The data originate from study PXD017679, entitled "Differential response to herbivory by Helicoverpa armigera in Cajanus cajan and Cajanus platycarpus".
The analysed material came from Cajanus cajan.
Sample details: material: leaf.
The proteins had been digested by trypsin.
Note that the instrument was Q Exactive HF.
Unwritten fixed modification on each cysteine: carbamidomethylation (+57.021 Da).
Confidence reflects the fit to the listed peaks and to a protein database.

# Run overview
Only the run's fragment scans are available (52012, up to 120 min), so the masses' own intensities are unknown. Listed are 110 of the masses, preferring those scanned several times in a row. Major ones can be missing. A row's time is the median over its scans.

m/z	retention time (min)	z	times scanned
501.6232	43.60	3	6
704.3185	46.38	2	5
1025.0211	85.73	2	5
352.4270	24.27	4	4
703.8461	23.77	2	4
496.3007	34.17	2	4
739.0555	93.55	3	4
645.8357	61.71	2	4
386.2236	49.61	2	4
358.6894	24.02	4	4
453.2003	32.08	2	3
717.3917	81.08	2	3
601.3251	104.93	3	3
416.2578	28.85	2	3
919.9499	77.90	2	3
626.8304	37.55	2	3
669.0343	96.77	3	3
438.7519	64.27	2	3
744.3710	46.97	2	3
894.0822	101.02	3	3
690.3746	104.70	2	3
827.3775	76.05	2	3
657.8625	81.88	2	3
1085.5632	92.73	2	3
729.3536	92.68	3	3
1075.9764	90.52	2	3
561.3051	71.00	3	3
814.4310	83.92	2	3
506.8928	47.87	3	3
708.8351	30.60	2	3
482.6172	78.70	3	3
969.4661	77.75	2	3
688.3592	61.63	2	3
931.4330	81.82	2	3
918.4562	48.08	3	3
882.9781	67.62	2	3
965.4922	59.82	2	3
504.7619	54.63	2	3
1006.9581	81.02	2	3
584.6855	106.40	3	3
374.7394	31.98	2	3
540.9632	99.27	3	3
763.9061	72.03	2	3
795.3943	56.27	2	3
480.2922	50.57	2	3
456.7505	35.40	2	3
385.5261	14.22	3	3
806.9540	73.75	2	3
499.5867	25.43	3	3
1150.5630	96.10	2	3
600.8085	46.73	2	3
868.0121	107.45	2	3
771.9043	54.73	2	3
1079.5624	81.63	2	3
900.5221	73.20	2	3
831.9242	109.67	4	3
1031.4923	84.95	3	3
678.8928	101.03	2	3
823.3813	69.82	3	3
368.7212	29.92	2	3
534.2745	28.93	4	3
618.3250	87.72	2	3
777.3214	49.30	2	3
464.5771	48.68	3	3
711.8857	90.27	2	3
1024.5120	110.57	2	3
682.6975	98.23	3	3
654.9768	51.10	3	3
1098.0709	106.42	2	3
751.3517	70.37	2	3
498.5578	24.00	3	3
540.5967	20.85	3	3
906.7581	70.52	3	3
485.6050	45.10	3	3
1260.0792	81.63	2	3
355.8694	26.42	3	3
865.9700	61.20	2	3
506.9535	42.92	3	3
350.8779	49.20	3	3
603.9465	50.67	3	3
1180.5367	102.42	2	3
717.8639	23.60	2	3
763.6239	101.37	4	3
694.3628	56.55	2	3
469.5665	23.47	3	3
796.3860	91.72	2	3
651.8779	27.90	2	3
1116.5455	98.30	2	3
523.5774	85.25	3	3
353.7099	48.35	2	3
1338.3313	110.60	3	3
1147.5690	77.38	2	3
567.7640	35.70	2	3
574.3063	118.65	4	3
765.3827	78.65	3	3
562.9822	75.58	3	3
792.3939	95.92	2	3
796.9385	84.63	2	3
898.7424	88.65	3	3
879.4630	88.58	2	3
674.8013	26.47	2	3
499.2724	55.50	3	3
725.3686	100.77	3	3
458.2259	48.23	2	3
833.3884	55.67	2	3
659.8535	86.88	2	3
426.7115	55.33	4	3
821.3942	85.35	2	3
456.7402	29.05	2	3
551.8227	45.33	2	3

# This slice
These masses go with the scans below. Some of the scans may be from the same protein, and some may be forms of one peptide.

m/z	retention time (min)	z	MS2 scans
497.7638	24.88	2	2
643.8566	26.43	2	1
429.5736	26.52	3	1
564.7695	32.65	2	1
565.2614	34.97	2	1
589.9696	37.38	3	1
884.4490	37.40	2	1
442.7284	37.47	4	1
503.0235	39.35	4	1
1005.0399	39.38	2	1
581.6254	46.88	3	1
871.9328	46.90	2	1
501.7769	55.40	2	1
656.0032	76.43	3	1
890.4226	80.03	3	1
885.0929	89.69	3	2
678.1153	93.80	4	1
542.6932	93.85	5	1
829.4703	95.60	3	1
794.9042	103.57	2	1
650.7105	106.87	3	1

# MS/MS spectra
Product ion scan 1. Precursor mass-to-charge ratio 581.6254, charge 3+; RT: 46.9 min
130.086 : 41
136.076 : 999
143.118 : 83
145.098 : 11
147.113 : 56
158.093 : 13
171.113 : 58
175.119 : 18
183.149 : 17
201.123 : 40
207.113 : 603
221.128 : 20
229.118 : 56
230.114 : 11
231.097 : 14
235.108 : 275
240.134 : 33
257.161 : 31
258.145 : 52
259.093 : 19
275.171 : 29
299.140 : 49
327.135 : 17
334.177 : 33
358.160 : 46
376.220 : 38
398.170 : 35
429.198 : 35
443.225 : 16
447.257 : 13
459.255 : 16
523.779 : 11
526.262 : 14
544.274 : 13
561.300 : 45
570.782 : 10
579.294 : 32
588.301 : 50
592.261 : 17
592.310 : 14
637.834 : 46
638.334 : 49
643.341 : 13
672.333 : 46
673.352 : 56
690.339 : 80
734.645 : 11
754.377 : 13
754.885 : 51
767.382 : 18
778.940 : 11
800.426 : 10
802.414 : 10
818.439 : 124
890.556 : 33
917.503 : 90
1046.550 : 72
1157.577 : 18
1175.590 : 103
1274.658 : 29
Possible sequences:
* AYYAVEEVKENATQK, 0.99
Protein: 26S proteasome non-ATPase regulatory subunit 7 (KK1_020062, A0A151U950)
Ion assignments: 130.086 [y1-NH3]; 136.076 [imm. Y]; 143.118 [internal AV-CO]; 147.113 [y1]; 171.113 [internal AV]; 201.123 [internal VE-CO]; 207.113 [a2]; 229.118 [internal VE]; 230.114 [internal TQ]; 231.097 [internal EE-CO]; 235.108 [b2]; 257.161 [y2-H2O]; 258.145 [y2-NH3]; 259.093 [internal EE]; 275.171 [y2]; 299.140 [internal YY-CO]; 327.135 [internal YY]; 334.177 [internal YAV]; 358.160 [internal VEE]; 376.220 [y3]; 398.170 [b3]; 429.198 [internal AVEE]; 443.225 [internal KENA]; 447.257 [y4]; 459.255 [y8++]; 523.779 [y9++]; 544.274 [y5-NH3]; 561.300 [y5]; 579.294 [y10-H2O++]; 588.301 [y10++]; 637.834 [y11++]; 638.334 [y11++ 13C]; 672.333 [y6-H2O]; 673.352 [y12++]; 690.339 [y6]; 754.885 [y13++]; 800.426 [y7-H2O]; 818.439 [y7]; 917.503 [y8]; 1046.550 [y9]; 1157.577 [y10-H2O]; 1175.590 [y10]; 1274.658 [y11]

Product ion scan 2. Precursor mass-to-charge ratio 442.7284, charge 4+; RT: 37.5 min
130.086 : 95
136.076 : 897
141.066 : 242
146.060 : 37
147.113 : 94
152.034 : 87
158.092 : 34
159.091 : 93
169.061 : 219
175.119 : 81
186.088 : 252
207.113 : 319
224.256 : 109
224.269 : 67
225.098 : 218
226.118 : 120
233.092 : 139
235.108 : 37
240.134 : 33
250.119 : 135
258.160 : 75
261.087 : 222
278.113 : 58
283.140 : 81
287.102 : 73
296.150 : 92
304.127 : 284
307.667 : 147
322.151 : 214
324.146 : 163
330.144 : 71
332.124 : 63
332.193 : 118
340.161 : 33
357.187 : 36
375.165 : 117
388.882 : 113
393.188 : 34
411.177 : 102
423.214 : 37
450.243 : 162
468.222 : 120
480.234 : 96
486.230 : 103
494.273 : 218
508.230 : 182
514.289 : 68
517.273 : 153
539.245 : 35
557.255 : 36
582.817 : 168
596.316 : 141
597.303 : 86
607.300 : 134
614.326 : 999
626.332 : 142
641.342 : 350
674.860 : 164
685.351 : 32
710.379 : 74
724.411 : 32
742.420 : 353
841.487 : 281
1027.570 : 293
Possible sequences:
* ANYAPSHWVKPGQGQK, 0.99
Protein: Basic secretory protease (KK1_008042, A0A151U7P9)
Ion assignments: 130.086 [y1-NH3]; 136.076 [imm. Y]; 147.113 [y1]; 158.092 [a2]; 159.091 [imm. W]; 169.061 [b2-NH3]; 186.088 [b2]; 207.113 [internal YA-CO]; 225.098 [internal SH]; 235.108 [internal YA]; 250.119 [internal NY-CO]; 278.113 [internal NY]; 283.140 [internal PGQ]; 296.150 [internal HW-CO]; 307.667 [y6++]; 322.151 [internal PSH]; 324.146 [internal HW]; 332.124 [b3-NH3]; 332.193 [y3]; 340.161 [internal PGQG]; 388.882 [y10+++]; 393.188 [internal APSH]; 411.177 [internal SHW]; 423.214 [internal HWV]; 450.243 [y12+++]; 468.222 [internal PGQGQ]; 508.230 [internal PSHW]; 514.289 [y9++]; 517.273 [y5]; 582.817 [y10++]; 597.303 [y6-NH3]; 607.300 [internal PSHWV]; 614.326 [y6]; 626.332 [y11++]; 674.860 [y12++]; 710.379 [y13++]; 742.420 [y7]; 841.487 [y8]; 1027.570 [y9]

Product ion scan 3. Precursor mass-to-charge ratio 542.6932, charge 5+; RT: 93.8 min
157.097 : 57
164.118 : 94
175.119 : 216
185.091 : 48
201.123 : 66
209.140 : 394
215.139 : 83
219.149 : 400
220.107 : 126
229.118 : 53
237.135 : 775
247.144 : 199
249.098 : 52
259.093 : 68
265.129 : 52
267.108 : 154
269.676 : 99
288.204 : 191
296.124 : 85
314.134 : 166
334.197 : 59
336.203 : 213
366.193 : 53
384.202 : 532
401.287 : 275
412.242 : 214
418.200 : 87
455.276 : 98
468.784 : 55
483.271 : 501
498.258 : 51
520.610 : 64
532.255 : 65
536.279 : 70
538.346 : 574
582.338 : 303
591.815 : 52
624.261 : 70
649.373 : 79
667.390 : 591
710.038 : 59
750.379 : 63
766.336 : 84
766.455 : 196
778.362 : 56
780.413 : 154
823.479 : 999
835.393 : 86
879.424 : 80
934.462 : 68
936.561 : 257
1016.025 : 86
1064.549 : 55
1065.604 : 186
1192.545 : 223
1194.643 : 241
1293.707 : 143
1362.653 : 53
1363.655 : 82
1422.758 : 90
Possible sequences:
* VFVHVPSEIAAHEVEEIGVEHLLR, 0.98
Protein: 26S proteasome non-ATPase regulatory subunit 7 (KK1_020062, A0A151U950)
Ion assignments: 157.097 [internal GV]; 175.119 [y1]; 185.091 [internal PS]; 201.123 [internal EV-CO]; 209.140 [internal VH-CO]; 219.149 [a2]; 229.118 [internal EV]; 237.135 [internal VH]; 247.144 [b2]; 249.098 [internal HE-H2O]; 259.093 [internal EE]; 267.108 [internal HE]; 269.676 [y4++]; 288.204 [y2]; 296.124 [internal PSE-H2O]; 314.134 [internal PSE]; 334.197 [y5++]; 336.203 [internal VHV]; 384.202 [internal FVH]; 401.287 [y3]; 412.242 [y7++]; 455.276 [a4]; 468.784 [y8++]; 483.271 [b4]; 498.258 [internal PSEIA]; 520.610 [y13+++]; 538.346 [y4]; 582.338 [b5]; 649.373 [y5-H2O]; 667.390 [y5]; 710.038 [y19+++]; 766.455 [y6]; 780.413 [y13++]; 823.479 [y7]; 936.561 [y8]; 1016.025 [y18++]; 1064.549 [y19++]; 1065.604 [y9]; 1194.643 [y10]; 1293.707 [y11]; 1422.758 [y12]

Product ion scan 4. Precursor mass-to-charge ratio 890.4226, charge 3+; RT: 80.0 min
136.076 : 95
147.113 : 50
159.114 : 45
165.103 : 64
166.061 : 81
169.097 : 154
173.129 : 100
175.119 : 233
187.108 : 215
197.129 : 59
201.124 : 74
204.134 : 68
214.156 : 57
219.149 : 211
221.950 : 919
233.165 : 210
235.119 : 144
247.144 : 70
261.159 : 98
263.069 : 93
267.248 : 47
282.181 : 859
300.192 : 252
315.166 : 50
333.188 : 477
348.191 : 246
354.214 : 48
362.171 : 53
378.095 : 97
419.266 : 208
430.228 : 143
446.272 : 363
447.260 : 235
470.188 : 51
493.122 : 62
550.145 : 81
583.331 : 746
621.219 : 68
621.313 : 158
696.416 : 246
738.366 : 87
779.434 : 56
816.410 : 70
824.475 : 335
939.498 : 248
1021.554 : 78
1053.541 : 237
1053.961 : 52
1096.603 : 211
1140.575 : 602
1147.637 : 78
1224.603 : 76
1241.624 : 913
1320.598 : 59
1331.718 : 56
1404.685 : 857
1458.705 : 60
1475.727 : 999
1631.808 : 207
Possible sequences:
* VSLFVDDM(ox)DGVAYTSNDQIHLSAR, 0.99
Protein: Basic secretory protease (KK1_008042, A0A151U7P9)
Ion assignments: 136.076 [imm. Y]; 159.114 [a2]; 169.097 [b2-H2O]; 173.129 [internal SL-CO]; 175.119 [y1]; 187.108 [b2]; 201.124 [internal SL]; 219.149 [internal FV-CO]; 233.165 [internal LF-CO]; 247.144 [internal FV]; 261.159 [internal LF]; 263.069 [internal DM(ox)]; 282.181 [b3-H2O]; 300.192 [b3]; 333.188 [y3]; 348.191 [internal SLF]; 362.171 [internal FVD]; 378.095 [internal DDM(ox)]; 419.266 [a4]; 446.272 [y4]; 447.260 [b4]; 493.122 [internal DDM(ox)D]; 583.331 [y5]; 621.313 [y11++]; 696.416 [y6]; 738.366 [y13++]; 816.410 [y15++]; 824.475 [y7]; 939.498 [y8]; 1053.541 [y9]; 1053.961 [y19-NH3++]; 1140.575 [y10]; 1224.603 [y11-NH3]; 1241.624 [y11]; 1404.685 [y12]; 1458.705 [y13-NH3]; 1475.727 [y13]; 1631.808 [y15]

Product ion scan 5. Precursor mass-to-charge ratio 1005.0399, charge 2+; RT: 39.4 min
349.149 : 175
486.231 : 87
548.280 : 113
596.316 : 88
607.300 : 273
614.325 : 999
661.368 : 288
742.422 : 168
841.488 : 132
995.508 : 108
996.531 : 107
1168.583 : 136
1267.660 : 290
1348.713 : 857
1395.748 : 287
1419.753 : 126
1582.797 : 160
Against scan 2, this peptide measures about 241.18 Da heavier. The peaks in common include that scan's y6, y7 and y8.
Possible sequences:
* LKANYAPSHWVKPGQGQK, 0.90
Protein: Basic secretory protease (KK1_008042, A0A151U7P9)
Ion assignments: 349.149 [internal ANY]; 607.300 [internal PSHWV]; 614.325 [y6]; 661.368 [b6]; 742.422 [y7]; 841.488 [y8]; 996.531 [prec-NH3++]; 1168.583 [b10]; 1267.660 [b11]; 1348.713 [y12]; 1395.748 [b12]; 1419.753 [y13]; 1582.797 [y14]

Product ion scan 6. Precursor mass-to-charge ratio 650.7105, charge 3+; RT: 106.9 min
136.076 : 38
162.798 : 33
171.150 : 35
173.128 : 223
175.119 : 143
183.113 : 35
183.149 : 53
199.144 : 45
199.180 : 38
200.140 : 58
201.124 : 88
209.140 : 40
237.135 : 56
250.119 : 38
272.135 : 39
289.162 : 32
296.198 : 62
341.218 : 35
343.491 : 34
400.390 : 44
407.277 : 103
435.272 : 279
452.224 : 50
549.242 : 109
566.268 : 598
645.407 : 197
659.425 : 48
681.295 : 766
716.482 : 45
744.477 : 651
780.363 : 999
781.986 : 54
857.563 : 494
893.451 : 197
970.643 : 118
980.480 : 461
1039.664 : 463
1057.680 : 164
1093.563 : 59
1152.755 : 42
Possible sequences:
* VVVHPLVLLSIVDNYNR, 0.99
Protein: 26S proteasome non-ATPase regulatory subunit 7 (KK1_020062, A0A151U950)
Ion assignments: 136.076 [imm. Y]; 171.150 [a2]; 173.128 [internal LS-CO]; 175.119 [y1]; 183.113 [internal LS-H2O]; 199.144 [b2]; 201.124 [internal LS]; 209.140 [internal VH-CO]; 237.135 [internal VH]; 272.135 [y2-NH3]; 289.162 [y2]; 407.277 [a4]; 435.272 [b4]; 452.224 [y3]; 549.242 [y4-NH3]; 566.268 [y4]; 645.407 [b6]; 681.295 [y5]; 716.482 [a7]; 744.477 [b7]; 780.363 [y6]; 857.563 [b8]; 893.451 [y7]; 970.643 [b9]; 980.480 [y8]; 1039.664 [b10-H2O]; 1057.680 [b10]; 1093.563 [y9]; 1152.755 [b11-H2O]

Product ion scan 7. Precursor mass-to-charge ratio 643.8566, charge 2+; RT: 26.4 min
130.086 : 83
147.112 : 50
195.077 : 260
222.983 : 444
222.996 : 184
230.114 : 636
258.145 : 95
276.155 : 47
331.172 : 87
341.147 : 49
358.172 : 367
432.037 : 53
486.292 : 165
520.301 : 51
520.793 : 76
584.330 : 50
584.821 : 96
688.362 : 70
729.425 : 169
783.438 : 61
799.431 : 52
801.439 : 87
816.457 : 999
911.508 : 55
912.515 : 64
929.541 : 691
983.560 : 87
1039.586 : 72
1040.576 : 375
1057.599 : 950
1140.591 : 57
Possible sequences:
* TQQISSRPIEK, 0.99
Protein: 26S proteasome non-ATPase regulatory subunit 7 (KK1_020062, A0A151U950)
Ion assignments: 130.086 [y1-NH3]; 147.112 [y1]; 230.114 [b2]; 258.145 [y2-H2O]; 276.155 [y2]; 331.172 [internal SSR]; 341.147 [b3-NH3]; 358.172 [b3]; 486.292 [y4]; 520.301 [y9-H2O++]; 520.793 [y9-NH3++]; 584.330 [y10-H2O++]; 584.821 [y10-NH3++]; 729.425 [y6]; 799.431 [y7-NH3]; 816.457 [y7]; 912.515 [y8-NH3]; 929.541 [y8]; 1039.586 [y9-H2O]; 1040.576 [y9-NH3]; 1057.599 [y9]; 1140.591 [b10]

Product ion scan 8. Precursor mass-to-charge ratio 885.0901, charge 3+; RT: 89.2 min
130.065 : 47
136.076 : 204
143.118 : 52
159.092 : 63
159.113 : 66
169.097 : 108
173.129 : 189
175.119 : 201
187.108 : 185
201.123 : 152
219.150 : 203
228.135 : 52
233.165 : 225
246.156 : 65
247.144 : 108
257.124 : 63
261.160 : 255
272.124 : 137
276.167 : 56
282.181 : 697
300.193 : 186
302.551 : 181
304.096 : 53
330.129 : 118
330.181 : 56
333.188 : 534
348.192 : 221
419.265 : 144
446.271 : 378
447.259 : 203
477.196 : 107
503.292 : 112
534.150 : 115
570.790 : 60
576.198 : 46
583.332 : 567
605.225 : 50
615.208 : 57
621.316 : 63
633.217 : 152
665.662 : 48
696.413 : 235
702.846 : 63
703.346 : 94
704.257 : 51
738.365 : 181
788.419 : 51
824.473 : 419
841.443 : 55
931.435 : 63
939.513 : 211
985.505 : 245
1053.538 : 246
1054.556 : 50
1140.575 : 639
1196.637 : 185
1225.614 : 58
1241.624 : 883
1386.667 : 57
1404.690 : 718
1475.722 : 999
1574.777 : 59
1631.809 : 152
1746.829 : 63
Against scan 4, this peptide measures about 16.00 Da lighter. Shared peaks include scan 4's y9, y10, y11, y11++, y12, y13, y13++ and y15.
Possible sequences:
* VSLFVDDMDGVAYTSNDQIHLSAR, 0.99
Protein: Basic secretory protease (KK1_008042, A0A151U7P9)
Ion assignments: 136.076 [imm. Y]; 159.113 [a2]; 169.097 [b2-H2O]; 173.129 [internal SL-CO]; 175.119 [y1]; 187.108 [b2]; 201.123 [internal SL]; 219.150 [internal FV-CO]; 228.135 [internal GVA]; 233.165 [internal LF-CO]; 246.156 [y2]; 247.144 [internal FV]; 261.160 [internal LF]; 272.124 [internal DGV]; 282.181 [b3-H2O]; 300.193 [b3]; 304.096 [internal MDG]; 330.129 [internal VDD]; 330.181 [internal SLF-H2O]; 333.188 [y3]; 348.192 [internal SLF]; 419.265 [a4]; 446.271 [y4]; 447.259 [b4]; 477.196 [internal FVDD]; 570.790 [y10++]; 583.332 [y5]; 621.316 [y11++]; 696.413 [y6]; 702.846 [y12++]; 703.346 [y12++ 13C]; 738.365 [y13++]; 824.473 [y7]; 1053.538 [y9]; 1140.575 [y10]; 1241.624 [y11]; 1386.667 [y12-H2O]; 1404.690 [y12]; 1475.722 [y13]; 1574.777 [y14]; 1631.809 [y15]; 1746.829 [y16]

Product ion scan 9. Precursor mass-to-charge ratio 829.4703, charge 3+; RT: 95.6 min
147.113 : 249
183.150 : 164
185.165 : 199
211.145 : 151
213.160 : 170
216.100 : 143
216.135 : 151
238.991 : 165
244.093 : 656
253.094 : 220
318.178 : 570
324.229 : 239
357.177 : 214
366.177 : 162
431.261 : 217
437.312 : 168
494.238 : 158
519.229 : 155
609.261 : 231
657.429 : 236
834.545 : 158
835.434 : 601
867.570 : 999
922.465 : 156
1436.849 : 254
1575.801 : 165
Possible sequences:
* NELHDLLSKPSLNGTPILILGNK, 0.99
Protein: ADP-ribosylation factor-like protein 8A (KK1_007986, A0A151U7K3)
Ion assignments: 147.113 [y1]; 183.150 [internal PI-CO]; 211.145 [internal PI]; 216.100 [a2]; 216.135 [y4++]; 244.093 [b2]; 253.094 [internal HD]; 318.178 [y3]; 324.229 [internal PIL]; 357.177 [b3]; 366.177 [internal LHD]; 431.261 [y4]; 437.312 [internal PILI]; 494.238 [b4]; 609.261 [b5]; 657.429 [y6]; 835.434 [b7]; 867.570 [y8]; 922.465 [b8]; 1436.849 [y14]

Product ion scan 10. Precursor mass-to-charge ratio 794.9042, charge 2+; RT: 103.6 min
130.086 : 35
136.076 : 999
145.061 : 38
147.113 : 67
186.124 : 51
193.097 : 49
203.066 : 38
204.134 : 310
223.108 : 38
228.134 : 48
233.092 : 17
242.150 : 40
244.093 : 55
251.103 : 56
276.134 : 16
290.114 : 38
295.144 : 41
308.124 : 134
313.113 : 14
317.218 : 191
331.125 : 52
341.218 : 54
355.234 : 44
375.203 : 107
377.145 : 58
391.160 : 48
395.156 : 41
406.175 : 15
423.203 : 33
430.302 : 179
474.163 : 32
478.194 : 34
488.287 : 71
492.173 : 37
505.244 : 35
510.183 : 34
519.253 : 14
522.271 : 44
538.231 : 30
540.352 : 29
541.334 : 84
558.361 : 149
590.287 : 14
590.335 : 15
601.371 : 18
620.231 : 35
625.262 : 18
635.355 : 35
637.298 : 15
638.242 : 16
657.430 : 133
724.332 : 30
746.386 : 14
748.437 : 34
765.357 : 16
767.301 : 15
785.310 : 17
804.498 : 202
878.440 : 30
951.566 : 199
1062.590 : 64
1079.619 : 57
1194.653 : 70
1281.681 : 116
Possible sequences:
* SGYSDQFFVQLLGK, 0.99
Protein: Basic secretory protease (KK1_008042, A0A151U7P9)
Ion assignments: 130.086 [y1-NH3]; 136.076 [imm. Y]; 145.061 [b2]; 147.113 [y1]; 186.124 [y2-H2O]; 203.066 [internal SD]; 204.134 [y2]; 223.108 [internal YS-CO]; 228.134 [internal VQ]; 233.092 [internal YS-H2O]; 242.150 [internal QL]; 244.093 [internal DQ]; 251.103 [internal YS]; 276.134 [internal QF]; 290.114 [b3-H2O]; 295.144 [internal FF]; 308.124 [b3]; 313.113 [internal SDQ-H2O]; 317.218 [y3]; 331.125 [internal SDQ]; 341.218 [internal VQL]; 355.234 [internal QLL]; 375.203 [internal FVQ]; 377.145 [b4-H2O]; 391.160 [internal DQF]; 395.156 [b4]; 423.203 [internal QFF]; 430.302 [y4]; 478.194 [internal SDQF]; 488.287 [internal FVQL]; 492.173 [b5-H2O]; 510.183 [b5]; 522.271 [internal QFFV]; 538.231 [internal DQFF]; 541.334 [y5-NH3]; 558.361 [y5]; 620.231 [b6-H2O]; 638.242 [b6]; 657.430 [y6]; 767.301 [b7-H2O]; 785.310 [b7]; 804.498 [y7]; 951.566 [y8]; 1062.590 [y9-NH3]; 1079.619 [y9]; 1194.653 [y10]; 1281.681 [y11]

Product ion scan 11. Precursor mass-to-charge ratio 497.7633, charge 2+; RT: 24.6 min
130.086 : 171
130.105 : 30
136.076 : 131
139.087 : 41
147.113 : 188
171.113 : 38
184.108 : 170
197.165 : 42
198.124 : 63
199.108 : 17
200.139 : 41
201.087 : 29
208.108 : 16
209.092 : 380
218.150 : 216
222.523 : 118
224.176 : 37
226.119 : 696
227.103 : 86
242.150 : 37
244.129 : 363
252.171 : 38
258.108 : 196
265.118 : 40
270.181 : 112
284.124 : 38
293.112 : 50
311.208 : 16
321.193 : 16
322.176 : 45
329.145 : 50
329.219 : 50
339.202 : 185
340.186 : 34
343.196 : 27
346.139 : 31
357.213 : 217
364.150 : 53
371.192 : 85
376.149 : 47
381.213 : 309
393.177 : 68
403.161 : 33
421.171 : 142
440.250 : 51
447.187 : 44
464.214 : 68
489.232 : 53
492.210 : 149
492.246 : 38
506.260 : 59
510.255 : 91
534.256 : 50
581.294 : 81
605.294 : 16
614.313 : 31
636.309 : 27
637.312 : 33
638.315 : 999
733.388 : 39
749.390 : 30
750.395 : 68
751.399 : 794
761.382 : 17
Possible sequences:
* DKIGAEYAK, 0.99
Protein: Basic secretory protease (KK1_008042, A0A151U7P9)
Ion assignments: 130.086 [y1-NH3]; 136.076 [imm. Y]; 147.113 [y1]; 171.113 [internal IG]; 199.108 [b4-NH3++]; 200.139 [y2-H2O]; 201.087 [internal AE]; 218.150 [y2]; 226.119 [b2-H2O]; 227.103 [b2-NH3]; 242.150 [internal IGA]; 244.129 [b2]; 258.108 [internal GAE]; 265.118 [internal EY-CO]; 293.112 [internal EY]; 329.219 [a3]; 339.202 [b3-H2O]; 340.186 [b3-NH3]; 346.139 [internal AEY-H2O]; 357.213 [b3]; 364.150 [internal AEY]; 371.192 [internal IGAE]; 381.213 [y3]; 421.171 [internal GAEY]; 440.250 [y8++]; 492.246 [y4-H2O]; 510.255 [y4]; 581.294 [y5]; 614.313 [b6]; 638.315 [y6]; 733.388 [y7-H2O]; 751.399 [y7]

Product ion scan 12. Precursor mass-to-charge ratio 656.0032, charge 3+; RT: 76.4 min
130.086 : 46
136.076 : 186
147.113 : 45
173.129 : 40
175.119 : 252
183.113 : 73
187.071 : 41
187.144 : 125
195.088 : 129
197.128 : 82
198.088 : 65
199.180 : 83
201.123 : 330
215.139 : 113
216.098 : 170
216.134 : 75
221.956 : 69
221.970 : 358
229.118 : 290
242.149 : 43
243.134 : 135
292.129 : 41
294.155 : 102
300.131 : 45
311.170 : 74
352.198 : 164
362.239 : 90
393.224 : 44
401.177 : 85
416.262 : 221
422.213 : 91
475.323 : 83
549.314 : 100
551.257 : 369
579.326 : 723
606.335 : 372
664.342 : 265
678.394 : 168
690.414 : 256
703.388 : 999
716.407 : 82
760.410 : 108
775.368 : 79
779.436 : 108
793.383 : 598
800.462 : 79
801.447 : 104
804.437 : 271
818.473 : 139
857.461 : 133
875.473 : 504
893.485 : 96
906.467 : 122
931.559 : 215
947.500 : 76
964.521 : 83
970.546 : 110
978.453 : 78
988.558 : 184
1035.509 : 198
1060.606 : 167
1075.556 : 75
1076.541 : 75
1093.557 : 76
Possible sequences:
* VEYSVTNNALATPGGVAFR, 0.99
Protein: Basic secretory protease (KK1_008042, A0A151U7P9)
Ion assignments: 136.076 [imm. Y]; 175.119 [y1]; 198.088 [internal TN-H2O]; 201.123 [a2]; 216.098 [internal TN]; 229.118 [b2]; 300.131 [internal NNA]; 311.170 [internal PGGV]; 352.198 [y7++]; 393.224 [y3]; 401.177 [internal TNNA]; 549.314 [y5]; 606.335 [y6]; 703.388 [y7]; 775.368 [b7-H2O]; 804.437 [y8]; 857.461 [y9-H2O]; 875.473 [y9]; 970.546 [y10-H2O]; 978.453 [b9]; 988.558 [y10]

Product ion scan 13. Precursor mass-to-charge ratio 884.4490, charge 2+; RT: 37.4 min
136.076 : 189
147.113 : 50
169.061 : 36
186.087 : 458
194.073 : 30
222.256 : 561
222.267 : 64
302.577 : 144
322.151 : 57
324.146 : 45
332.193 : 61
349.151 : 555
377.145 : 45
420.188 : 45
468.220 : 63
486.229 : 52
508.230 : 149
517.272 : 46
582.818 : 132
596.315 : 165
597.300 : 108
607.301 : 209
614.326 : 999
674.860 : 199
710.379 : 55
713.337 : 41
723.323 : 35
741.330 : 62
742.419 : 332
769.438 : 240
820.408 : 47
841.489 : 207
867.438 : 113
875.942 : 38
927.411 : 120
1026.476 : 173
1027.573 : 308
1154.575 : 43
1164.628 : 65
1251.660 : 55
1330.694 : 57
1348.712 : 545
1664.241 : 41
The same neutral mass as scan 2, in a different charge state and at about the same time. The peaks in common include scan 2's y5, y6, y7, y8, y9, y10++, y12++ and y13++.
Possible sequences:
* ANYAPSHWVKPGQGQK, 0.99
Protein: Basic secretory protease (KK1_008042, A0A151U7P9)
Ion assignments: 136.076 [imm. Y]; 147.113 [y1]; 169.061 [b2-NH3]; 186.087 [b2]; 322.151 [internal PSH]; 324.146 [internal HW]; 332.193 [y3]; 349.151 [b3]; 420.188 [b4]; 468.220 [internal PGQGQ]; 508.230 [internal PSHW]; 517.272 [y5]; 582.818 [y10++]; 597.300 [y6-NH3]; 607.301 [internal PSHWV]; 614.326 [y6]; 674.860 [y12++]; 710.379 [y13++]; 713.337 [a7]; 723.323 [b7-H2O]; 741.330 [b7]; 742.419 [y7]; 841.489 [y8]; 875.942 [prec-NH3++]; 927.411 [b8]; 1026.476 [b9]; 1027.573 [y9]; 1154.575 [b10]; 1164.628 [y10]; 1251.660 [y11]; 1330.694 [y12-H2O]; 1348.712 [y12]

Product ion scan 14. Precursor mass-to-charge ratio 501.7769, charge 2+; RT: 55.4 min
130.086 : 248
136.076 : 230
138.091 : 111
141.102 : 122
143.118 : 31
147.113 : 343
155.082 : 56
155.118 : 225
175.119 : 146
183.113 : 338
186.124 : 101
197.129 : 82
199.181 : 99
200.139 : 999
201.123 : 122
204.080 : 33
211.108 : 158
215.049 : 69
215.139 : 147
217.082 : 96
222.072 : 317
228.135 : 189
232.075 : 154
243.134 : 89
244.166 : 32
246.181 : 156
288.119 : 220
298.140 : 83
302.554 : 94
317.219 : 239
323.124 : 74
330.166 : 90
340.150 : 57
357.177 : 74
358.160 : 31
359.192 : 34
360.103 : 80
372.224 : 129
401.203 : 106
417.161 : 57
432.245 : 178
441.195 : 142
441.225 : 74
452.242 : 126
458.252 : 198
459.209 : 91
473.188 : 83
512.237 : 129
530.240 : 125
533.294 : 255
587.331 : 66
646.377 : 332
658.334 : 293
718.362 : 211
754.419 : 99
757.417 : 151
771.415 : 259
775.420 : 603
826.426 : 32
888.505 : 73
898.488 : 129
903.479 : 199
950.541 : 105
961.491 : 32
Possible sequences:
* NLELTDAVK, 0.99
Protein: Sigma 54 modulation/S30EA ribosomal protein C-terminal domain-containing protein (KK1_044350, A0A151QWI9)
Ion assignments: 130.086 [y1-NH3]; 147.113 [y1]; 197.129 [internal LT-H2O]; 200.139 [a2]; 211.108 [b2-NH3]; 215.139 [internal LT]; 217.082 [internal TD]; 228.135 [b2]; 243.134 [internal LE]; 246.181 [y2]; 288.119 [internal TDA]; 317.219 [y3]; 330.166 [internal LTD]; 340.150 [b3-NH3]; 357.177 [b3]; 401.203 [internal LTDA]; 432.245 [y4]; 459.209 [internal ELTD]; 533.294 [y5]; 646.377 [y6]; 757.417 [y7-H2O]; 775.420 [y7]; 888.505 [y8]

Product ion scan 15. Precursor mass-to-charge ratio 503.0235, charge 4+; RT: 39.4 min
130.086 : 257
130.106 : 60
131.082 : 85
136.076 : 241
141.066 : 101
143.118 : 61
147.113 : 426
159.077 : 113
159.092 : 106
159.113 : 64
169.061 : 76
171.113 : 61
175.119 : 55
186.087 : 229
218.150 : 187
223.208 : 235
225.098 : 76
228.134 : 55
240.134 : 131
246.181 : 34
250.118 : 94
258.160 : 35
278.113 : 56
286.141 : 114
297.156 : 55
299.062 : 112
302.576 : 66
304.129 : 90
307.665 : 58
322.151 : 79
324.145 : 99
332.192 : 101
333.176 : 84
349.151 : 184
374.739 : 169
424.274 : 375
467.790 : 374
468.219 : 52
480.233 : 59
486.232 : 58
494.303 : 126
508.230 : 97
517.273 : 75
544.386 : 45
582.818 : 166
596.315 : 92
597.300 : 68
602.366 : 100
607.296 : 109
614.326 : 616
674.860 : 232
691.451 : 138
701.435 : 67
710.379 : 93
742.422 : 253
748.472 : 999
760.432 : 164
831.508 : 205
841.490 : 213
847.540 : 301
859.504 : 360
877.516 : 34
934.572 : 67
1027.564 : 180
Same neutral mass as scan 5, at another charge and at about the same time. Recurring here: that scan's y6, y7 and y8.
Possible sequences:
* LKANYAPSHWVKPGQGQK, 0.99
Protein: Basic secretory protease (KK1_008042, A0A151U7P9)
Ion assignments: 130.086 [y1-NH3]; 136.076 [imm. Y]; 147.113 [y1]; 159.092 [imm. W]; 307.665 [y6++]; 322.151 [internal PSH]; 332.192 [y3]; 349.151 [internal ANY]; 468.219 [internal PGQGQ]; 508.230 [internal PSHW]; 517.273 [y5]; 582.818 [y10++]; 597.300 [y6-NH3]; 607.296 [internal PSHWV]; 614.326 [y6]; 674.860 [y12++]; 710.379 [y13++]; 742.422 [y7]; 841.490 [y8]; 1027.564 [y9]

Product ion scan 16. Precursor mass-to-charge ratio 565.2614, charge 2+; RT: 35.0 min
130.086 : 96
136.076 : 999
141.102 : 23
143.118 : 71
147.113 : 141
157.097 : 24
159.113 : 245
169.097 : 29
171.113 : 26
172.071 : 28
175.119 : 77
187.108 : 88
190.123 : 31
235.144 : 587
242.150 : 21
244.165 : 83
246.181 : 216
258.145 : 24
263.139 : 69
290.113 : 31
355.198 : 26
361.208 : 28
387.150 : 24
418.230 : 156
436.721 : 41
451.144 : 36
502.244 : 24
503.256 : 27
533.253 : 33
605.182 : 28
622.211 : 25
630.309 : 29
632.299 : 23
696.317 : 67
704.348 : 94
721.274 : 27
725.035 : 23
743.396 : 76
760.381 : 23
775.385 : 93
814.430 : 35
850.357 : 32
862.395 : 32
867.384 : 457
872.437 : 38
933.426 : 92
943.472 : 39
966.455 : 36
Possible sequences:
* YVGNYN(deam)GDVK, 0.99
Protein: Basic secretory protease (KK1_008042, A0A151U7P9)
Ion assignments: 130.086 [y1-NH3]; 136.076 [imm. Y]; 147.113 [y1]; 157.097 [internal VG]; 172.071 [internal GN]; 235.144 [a2]; 246.181 [y2]; 263.139 [b2]; 361.208 [y3]; 387.150 [internal N(deam)GDV]; 418.230 [y4]; 451.144 [internal YN(deam)GD]; 533.253 [y5]; 696.317 [y6]; 850.357 [y8-NH3]; 867.384 [y8]; 966.455 [y9]

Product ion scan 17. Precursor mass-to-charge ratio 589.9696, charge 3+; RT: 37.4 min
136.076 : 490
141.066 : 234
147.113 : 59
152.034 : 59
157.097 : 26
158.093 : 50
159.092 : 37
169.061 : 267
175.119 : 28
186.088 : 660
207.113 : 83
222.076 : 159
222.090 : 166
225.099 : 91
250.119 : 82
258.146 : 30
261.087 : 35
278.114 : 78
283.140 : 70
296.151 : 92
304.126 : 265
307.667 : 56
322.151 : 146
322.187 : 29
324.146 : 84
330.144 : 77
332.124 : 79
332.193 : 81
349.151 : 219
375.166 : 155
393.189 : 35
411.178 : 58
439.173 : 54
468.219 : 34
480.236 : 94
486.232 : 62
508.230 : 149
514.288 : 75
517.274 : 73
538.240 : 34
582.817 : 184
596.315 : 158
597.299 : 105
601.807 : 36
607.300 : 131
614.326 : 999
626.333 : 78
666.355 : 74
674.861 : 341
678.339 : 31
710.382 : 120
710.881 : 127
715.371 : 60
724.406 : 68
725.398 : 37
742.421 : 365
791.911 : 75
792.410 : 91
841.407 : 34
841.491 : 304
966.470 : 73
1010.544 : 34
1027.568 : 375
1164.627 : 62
Same neutral mass as scan 2, in a different charge state and at about the same time. Recurring here: scan 2's y7, y8, y9, y9++, y10++, y11++, y12++ and y13++.
Possible sequences:
* ANYAPSHWVKPGQGQK, 0.99
Protein: Basic secretory protease (KK1_008042, A0A151U7P9)
Ion assignments: 136.076 [imm. Y]; 147.113 [y1]; 158.093 [a2]; 159.092 [imm. W]; 169.061 [b2-NH3]; 186.088 [b2]; 225.099 [internal SH]; 250.119 [internal NY-CO]; 258.146 [y2-NH3]; 278.114 [internal NY]; 283.140 [internal PGQ]; 296.151 [internal HW-CO]; 307.667 [y6++]; 322.151 [internal PSH]; 324.146 [internal HW]; 332.124 [b3-NH3]; 332.193 [y3]; 349.151 [b3]; 393.189 [internal APSH]; 411.178 [internal SHW]; 468.219 [internal PGQGQ]; 508.230 [internal PSHW]; 514.288 [y9++]; 517.274 [y5]; 582.817 [y10++]; 597.299 [y6-NH3]; 607.300 [internal PSHWV]; 614.326 [y6]; 626.333 [y11++]; 674.861 [y12++]; 710.382 [y13++]; 710.881 [y13++ 13C]; 725.398 [y7-NH3]; 742.421 [y7]; 791.911 [y14++]; 792.410 [y14++ 13C]; 841.491 [y8]; 1010.544 [y9-NH3]; 1027.568 [y9]; 1164.627 [y10]

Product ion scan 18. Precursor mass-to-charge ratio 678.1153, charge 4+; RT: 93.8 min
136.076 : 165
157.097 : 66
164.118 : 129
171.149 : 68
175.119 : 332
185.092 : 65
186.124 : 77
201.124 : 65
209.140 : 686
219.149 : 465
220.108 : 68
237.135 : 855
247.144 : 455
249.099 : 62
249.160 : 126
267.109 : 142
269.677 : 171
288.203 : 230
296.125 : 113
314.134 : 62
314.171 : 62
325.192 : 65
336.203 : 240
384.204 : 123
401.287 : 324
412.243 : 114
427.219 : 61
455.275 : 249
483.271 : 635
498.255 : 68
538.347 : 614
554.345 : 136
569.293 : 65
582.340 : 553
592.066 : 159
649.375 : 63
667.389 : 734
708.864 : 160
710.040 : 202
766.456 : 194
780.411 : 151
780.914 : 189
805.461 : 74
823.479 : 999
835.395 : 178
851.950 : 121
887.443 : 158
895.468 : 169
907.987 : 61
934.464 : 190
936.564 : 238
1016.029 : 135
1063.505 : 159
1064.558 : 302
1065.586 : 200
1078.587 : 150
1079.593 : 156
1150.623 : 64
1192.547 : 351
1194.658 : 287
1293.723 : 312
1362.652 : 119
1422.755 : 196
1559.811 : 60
The same neutral mass as scan 3, at another charge and at about the same time. Recurring here: that scan's y8, y10, y11, y12, y13++, y18++, y19++ and y19+++.
Possible sequences:
* VFVHVPSEIAAHEVEEIGVEHLLR, 0.99
Protein: 26S proteasome non-ATPase regulatory subunit 7 (KK1_020062, A0A151U950)
Ion assignments: 157.097 [internal GV]; 175.119 [y1]; 185.092 [internal PS]; 209.140 [internal VH-CO]; 219.149 [a2]; 237.135 [internal VH]; 247.144 [b2]; 249.099 [internal HE-H2O]; 267.109 [internal HE]; 269.677 [y4++]; 288.203 [y2]; 296.125 [internal PSE-H2O]; 314.134 [internal PSE]; 314.171 [internal EIA]; 325.192 [y5-H2O++]; 336.203 [internal VHV]; 384.204 [internal FVH]; 401.287 [y3]; 412.243 [y7++]; 427.219 [internal PSEI]; 455.275 [a4]; 483.271 [b4]; 498.255 [internal PSEIA]; 538.347 [y4]; 554.345 [a5]; 569.293 [internal PSEIAA]; 582.340 [b5]; 649.375 [y5-H2O]; 667.389 [y5]; 708.864 [b13++]; 710.040 [y19+++]; 766.456 [y6]; 780.411 [y13++]; 780.914 [y13++ 13C]; 805.461 [y7-H2O]; 823.479 [y7]; 887.443 [b16++]; 895.468 [b8]; 907.987 [y16++]; 936.564 [y8]; 1016.029 [y18++]; 1064.558 [y19++]; 1079.593 [b10]; 1150.623 [b11]; 1194.658 [y10]; 1293.723 [y11]; 1422.755 [y12]; 1559.811 [y13]

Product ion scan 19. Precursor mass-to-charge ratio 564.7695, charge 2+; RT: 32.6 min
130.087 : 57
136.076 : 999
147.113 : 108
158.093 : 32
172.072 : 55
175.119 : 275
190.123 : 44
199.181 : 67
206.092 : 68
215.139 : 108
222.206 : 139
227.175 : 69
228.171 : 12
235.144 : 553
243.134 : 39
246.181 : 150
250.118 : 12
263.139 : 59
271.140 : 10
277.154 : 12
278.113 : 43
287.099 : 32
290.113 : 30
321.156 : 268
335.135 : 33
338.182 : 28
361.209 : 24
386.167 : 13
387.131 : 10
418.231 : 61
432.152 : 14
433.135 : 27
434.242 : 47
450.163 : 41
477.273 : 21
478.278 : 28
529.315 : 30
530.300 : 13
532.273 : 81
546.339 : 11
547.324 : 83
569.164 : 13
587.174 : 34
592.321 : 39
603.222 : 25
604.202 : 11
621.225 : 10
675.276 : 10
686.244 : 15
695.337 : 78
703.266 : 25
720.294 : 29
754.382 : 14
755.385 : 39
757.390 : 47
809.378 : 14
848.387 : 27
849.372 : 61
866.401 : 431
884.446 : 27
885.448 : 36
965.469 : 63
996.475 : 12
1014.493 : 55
Against scan 16, this peptide measures about 0.98 Da lighter. Recurring here: that scan's b2, y1, y2, y3 and y4. Shifted by that mass: scan 16's y5 to 532.273, y6 to 695.337, y8 to 866.401, y9 to 965.469.
Possible sequences:
* YVGNYNGDVK, 0.99
Protein: Basic secretory protease (KK1_008042, A0A151U7P9)
Ion assignments: 130.087 [y1-NH3]; 136.076 [imm. Y]; 147.113 [y1]; 172.072 [internal GN]; 228.171 [y2-H2O]; 235.144 [a2]; 246.181 [y2]; 250.118 [internal NY-CO]; 263.139 [b2]; 271.140 [internal VGN]; 278.113 [internal NY]; 287.099 [internal NGD]; 335.135 [internal GNY]; 361.209 [y3]; 386.167 [internal NGDV]; 418.231 [y4]; 450.163 [internal YNGD]; 532.273 [y5]; 695.337 [y6]; 809.378 [y7]; 848.387 [y8-H2O]; 849.372 [y8-NH3]; 866.401 [y8]; 965.469 [y9]

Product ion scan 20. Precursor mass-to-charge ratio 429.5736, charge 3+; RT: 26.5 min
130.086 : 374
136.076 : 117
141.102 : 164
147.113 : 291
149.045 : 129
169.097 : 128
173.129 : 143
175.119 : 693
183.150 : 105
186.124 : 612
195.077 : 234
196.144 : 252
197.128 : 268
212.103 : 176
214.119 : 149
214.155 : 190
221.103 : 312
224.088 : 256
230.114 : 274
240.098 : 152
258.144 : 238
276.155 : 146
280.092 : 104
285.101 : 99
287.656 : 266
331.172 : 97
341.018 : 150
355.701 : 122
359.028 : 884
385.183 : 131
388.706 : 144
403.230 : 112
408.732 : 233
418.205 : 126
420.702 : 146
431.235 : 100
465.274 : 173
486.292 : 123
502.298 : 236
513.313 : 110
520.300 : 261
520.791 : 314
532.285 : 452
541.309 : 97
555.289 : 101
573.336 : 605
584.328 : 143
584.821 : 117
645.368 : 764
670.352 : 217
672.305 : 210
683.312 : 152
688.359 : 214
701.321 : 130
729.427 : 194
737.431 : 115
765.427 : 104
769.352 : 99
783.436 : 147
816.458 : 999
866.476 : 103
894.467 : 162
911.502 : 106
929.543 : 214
Same neutral mass as scan 7, in a different charge state and at about the same time. The peaks in common include that scan's b2, y1, y2, y4, y6, y7 and y8.
Possible sequences:
* TQQISSRPIEK, 0.99
Protein: 26S proteasome non-ATPase regulatory subunit 7 (KK1_020062, A0A151U950)
Ion assignments: 130.086 [y1-NH3]; 147.113 [y1]; 212.103 [b2-H2O]; 230.114 [b2]; 258.144 [y2-H2O]; 276.155 [y2]; 331.172 [internal SSR]; 408.732 [y7++]; 465.274 [y8++]; 486.292 [y4]; 520.300 [y9-H2O++]; 520.791 [y9-NH3++]; 584.328 [y10-H2O++]; 584.821 [y10-NH3++]; 729.427 [y6]; 816.458 [y7]; 929.543 [y8]

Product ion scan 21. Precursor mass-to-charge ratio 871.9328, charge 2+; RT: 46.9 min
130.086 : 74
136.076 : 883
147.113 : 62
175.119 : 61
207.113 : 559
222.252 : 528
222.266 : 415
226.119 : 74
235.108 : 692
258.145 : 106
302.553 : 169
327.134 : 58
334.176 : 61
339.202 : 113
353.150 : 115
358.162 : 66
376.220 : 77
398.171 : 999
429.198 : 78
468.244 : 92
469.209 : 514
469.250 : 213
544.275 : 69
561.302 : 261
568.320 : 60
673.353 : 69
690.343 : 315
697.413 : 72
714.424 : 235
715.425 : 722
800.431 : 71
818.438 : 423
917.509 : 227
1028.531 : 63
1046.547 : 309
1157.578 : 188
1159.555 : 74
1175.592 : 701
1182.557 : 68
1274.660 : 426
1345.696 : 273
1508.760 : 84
The same neutral mass as scan 1, at another charge and at about the same time. The peaks in common include that scan's y5, y6, y7, y8, y9, y10, y11 and y12++.
Possible sequences:
* AYYAVEEVKENATQK, 0.99
Protein: 26S proteasome non-ATPase regulatory subunit 7 (KK1_020062, A0A151U950)
Ion assignments: 130.086 [y1-NH3]; 136.076 [imm. Y]; 147.113 [y1]; 207.113 [a2]; 235.108 [b2]; 258.145 [y2-NH3]; 327.134 [internal YY]; 334.176 [internal YAV]; 358.162 [internal VEE]; 376.220 [y3]; 398.171 [b3]; 429.198 [internal AVEE]; 469.209 [b4]; 544.275 [y5-NH3]; 561.302 [y5]; 673.353 [y12++]; 690.343 [y6]; 800.431 [y7-H2O]; 818.438 [y7]; 917.509 [y8]; 1028.531 [y9-H2O]; 1046.547 [y9]; 1157.578 [y10-H2O]; 1175.592 [y10]; 1274.660 [y11]; 1345.696 [y12]; 1508.760 [y13]

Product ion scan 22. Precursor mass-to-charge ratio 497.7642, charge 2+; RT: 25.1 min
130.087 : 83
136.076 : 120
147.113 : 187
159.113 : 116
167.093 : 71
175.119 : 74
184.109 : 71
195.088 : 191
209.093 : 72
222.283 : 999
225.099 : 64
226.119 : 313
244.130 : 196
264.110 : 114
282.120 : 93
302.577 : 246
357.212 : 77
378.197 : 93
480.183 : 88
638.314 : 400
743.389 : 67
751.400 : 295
Same precursor as scan 11. Shared peaks include that scan's b2, b3, y1, y6 and y7.
Possible sequences:
* DKIGAEYAK, 0.90
Protein: Basic secretory protease (KK1_008042, A0A151U7P9)
Ion assignments: 130.087 [y1-NH3]; 136.076 [imm. Y]; 147.113 [y1]; 226.119 [b2-H2O]; 244.130 [b2]; 357.212 [b3]; 638.314 [y6]; 751.400 [y7]

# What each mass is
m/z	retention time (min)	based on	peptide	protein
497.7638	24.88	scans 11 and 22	DKIGAEYAK	Basic secretory protease (A0A151U7P9)
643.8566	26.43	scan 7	TQQISSRPIEK	26S proteasome non-ATPase regulatory subunit 7 (A0A151U950)
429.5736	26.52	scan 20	TQQISSRPIEK	26S proteasome non-ATPase regulatory subunit 7 (A0A151U950)
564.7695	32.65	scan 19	YVGNYNGDVK	Basic secretory protease (A0A151U7P9)
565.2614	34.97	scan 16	YVGNYN(deam)GDVK	Basic secretory protease (A0A151U7P9)
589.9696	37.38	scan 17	ANYAPSHWVKPGQGQK	Basic secretory protease (A0A151U7P9)
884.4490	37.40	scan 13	ANYAPSHWVKPGQGQK	Basic secretory protease (A0A151U7P9)
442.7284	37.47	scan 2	ANYAPSHWVKPGQGQK	Basic secretory protease (A0A151U7P9)
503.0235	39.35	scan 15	LKANYAPSHWVKPGQGQK	Basic secretory protease (A0A151U7P9)
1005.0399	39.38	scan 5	LKANYAPSHWVKPGQGQK	Basic secretory protease (A0A151U7P9)
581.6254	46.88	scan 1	AYYAVEEVKENATQK	26S proteasome non-ATPase regulatory subunit 7 (A0A151U950)
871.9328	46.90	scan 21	AYYAVEEVKENATQK	26S proteasome non-ATPase regulatory subunit 7 (A0A151U950)
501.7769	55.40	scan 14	NLELTDAVK	Sigma 54 modulation/S30EA ribosomal protein C-terminal domain-containing protein (A0A151QWI9)
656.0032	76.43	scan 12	VEYSVTNNALATPGGVAFR	Basic secretory protease (A0A151U7P9)
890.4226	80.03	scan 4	VSLFVDDM(ox)DGVAYTSNDQIHLSAR	Basic secretory protease (A0A151U7P9)
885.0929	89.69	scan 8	VSLFVDDMDGVAYTSNDQIHLSAR	Basic secretory protease (A0A151U7P9)
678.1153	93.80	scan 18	VFVHVPSEIAAHEVEEIGVEHLLR	26S proteasome non-ATPase regulatory subunit 7 (A0A151U950)
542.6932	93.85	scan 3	VFVHVPSEIAAHEVEEIGVEHLLR	26S proteasome non-ATPase regulatory subunit 7 (A0A151U950)
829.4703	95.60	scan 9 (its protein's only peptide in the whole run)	NELHDLLSKPSLNGTPILILGNK	ADP-ribosylation factor-like protein 8A (A0A151U7K3) (rests on one peptide)
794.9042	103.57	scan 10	SGYSDQFFVQLLGK	Basic secretory protease (A0A151U7P9)
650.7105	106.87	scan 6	VVVHPLVLLSIVDNYNR	26S proteasome non-ATPase regulatory subunit 7 (A0A151U950)

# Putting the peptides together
- Scans 1, 3, 6, 7, 18, 20 and 21: 4 peptides of 26S proteasome non-ATPase regulatory subunit 7 (KK1_020062, A0A151U950). These scans cover residues 6-33, 144-158 and 162-185 of its 309 residues.
- Scans 2, 4, 5, 8, 10, 11, 12, 13, 15, 16, 17, 19 and 22: 7 peptides of Basic secretory protease (KK1_008042, A0A151U7P9). These scans cover residues 20-47, 75-108, 145-162 and 194-207 of its 224 residues.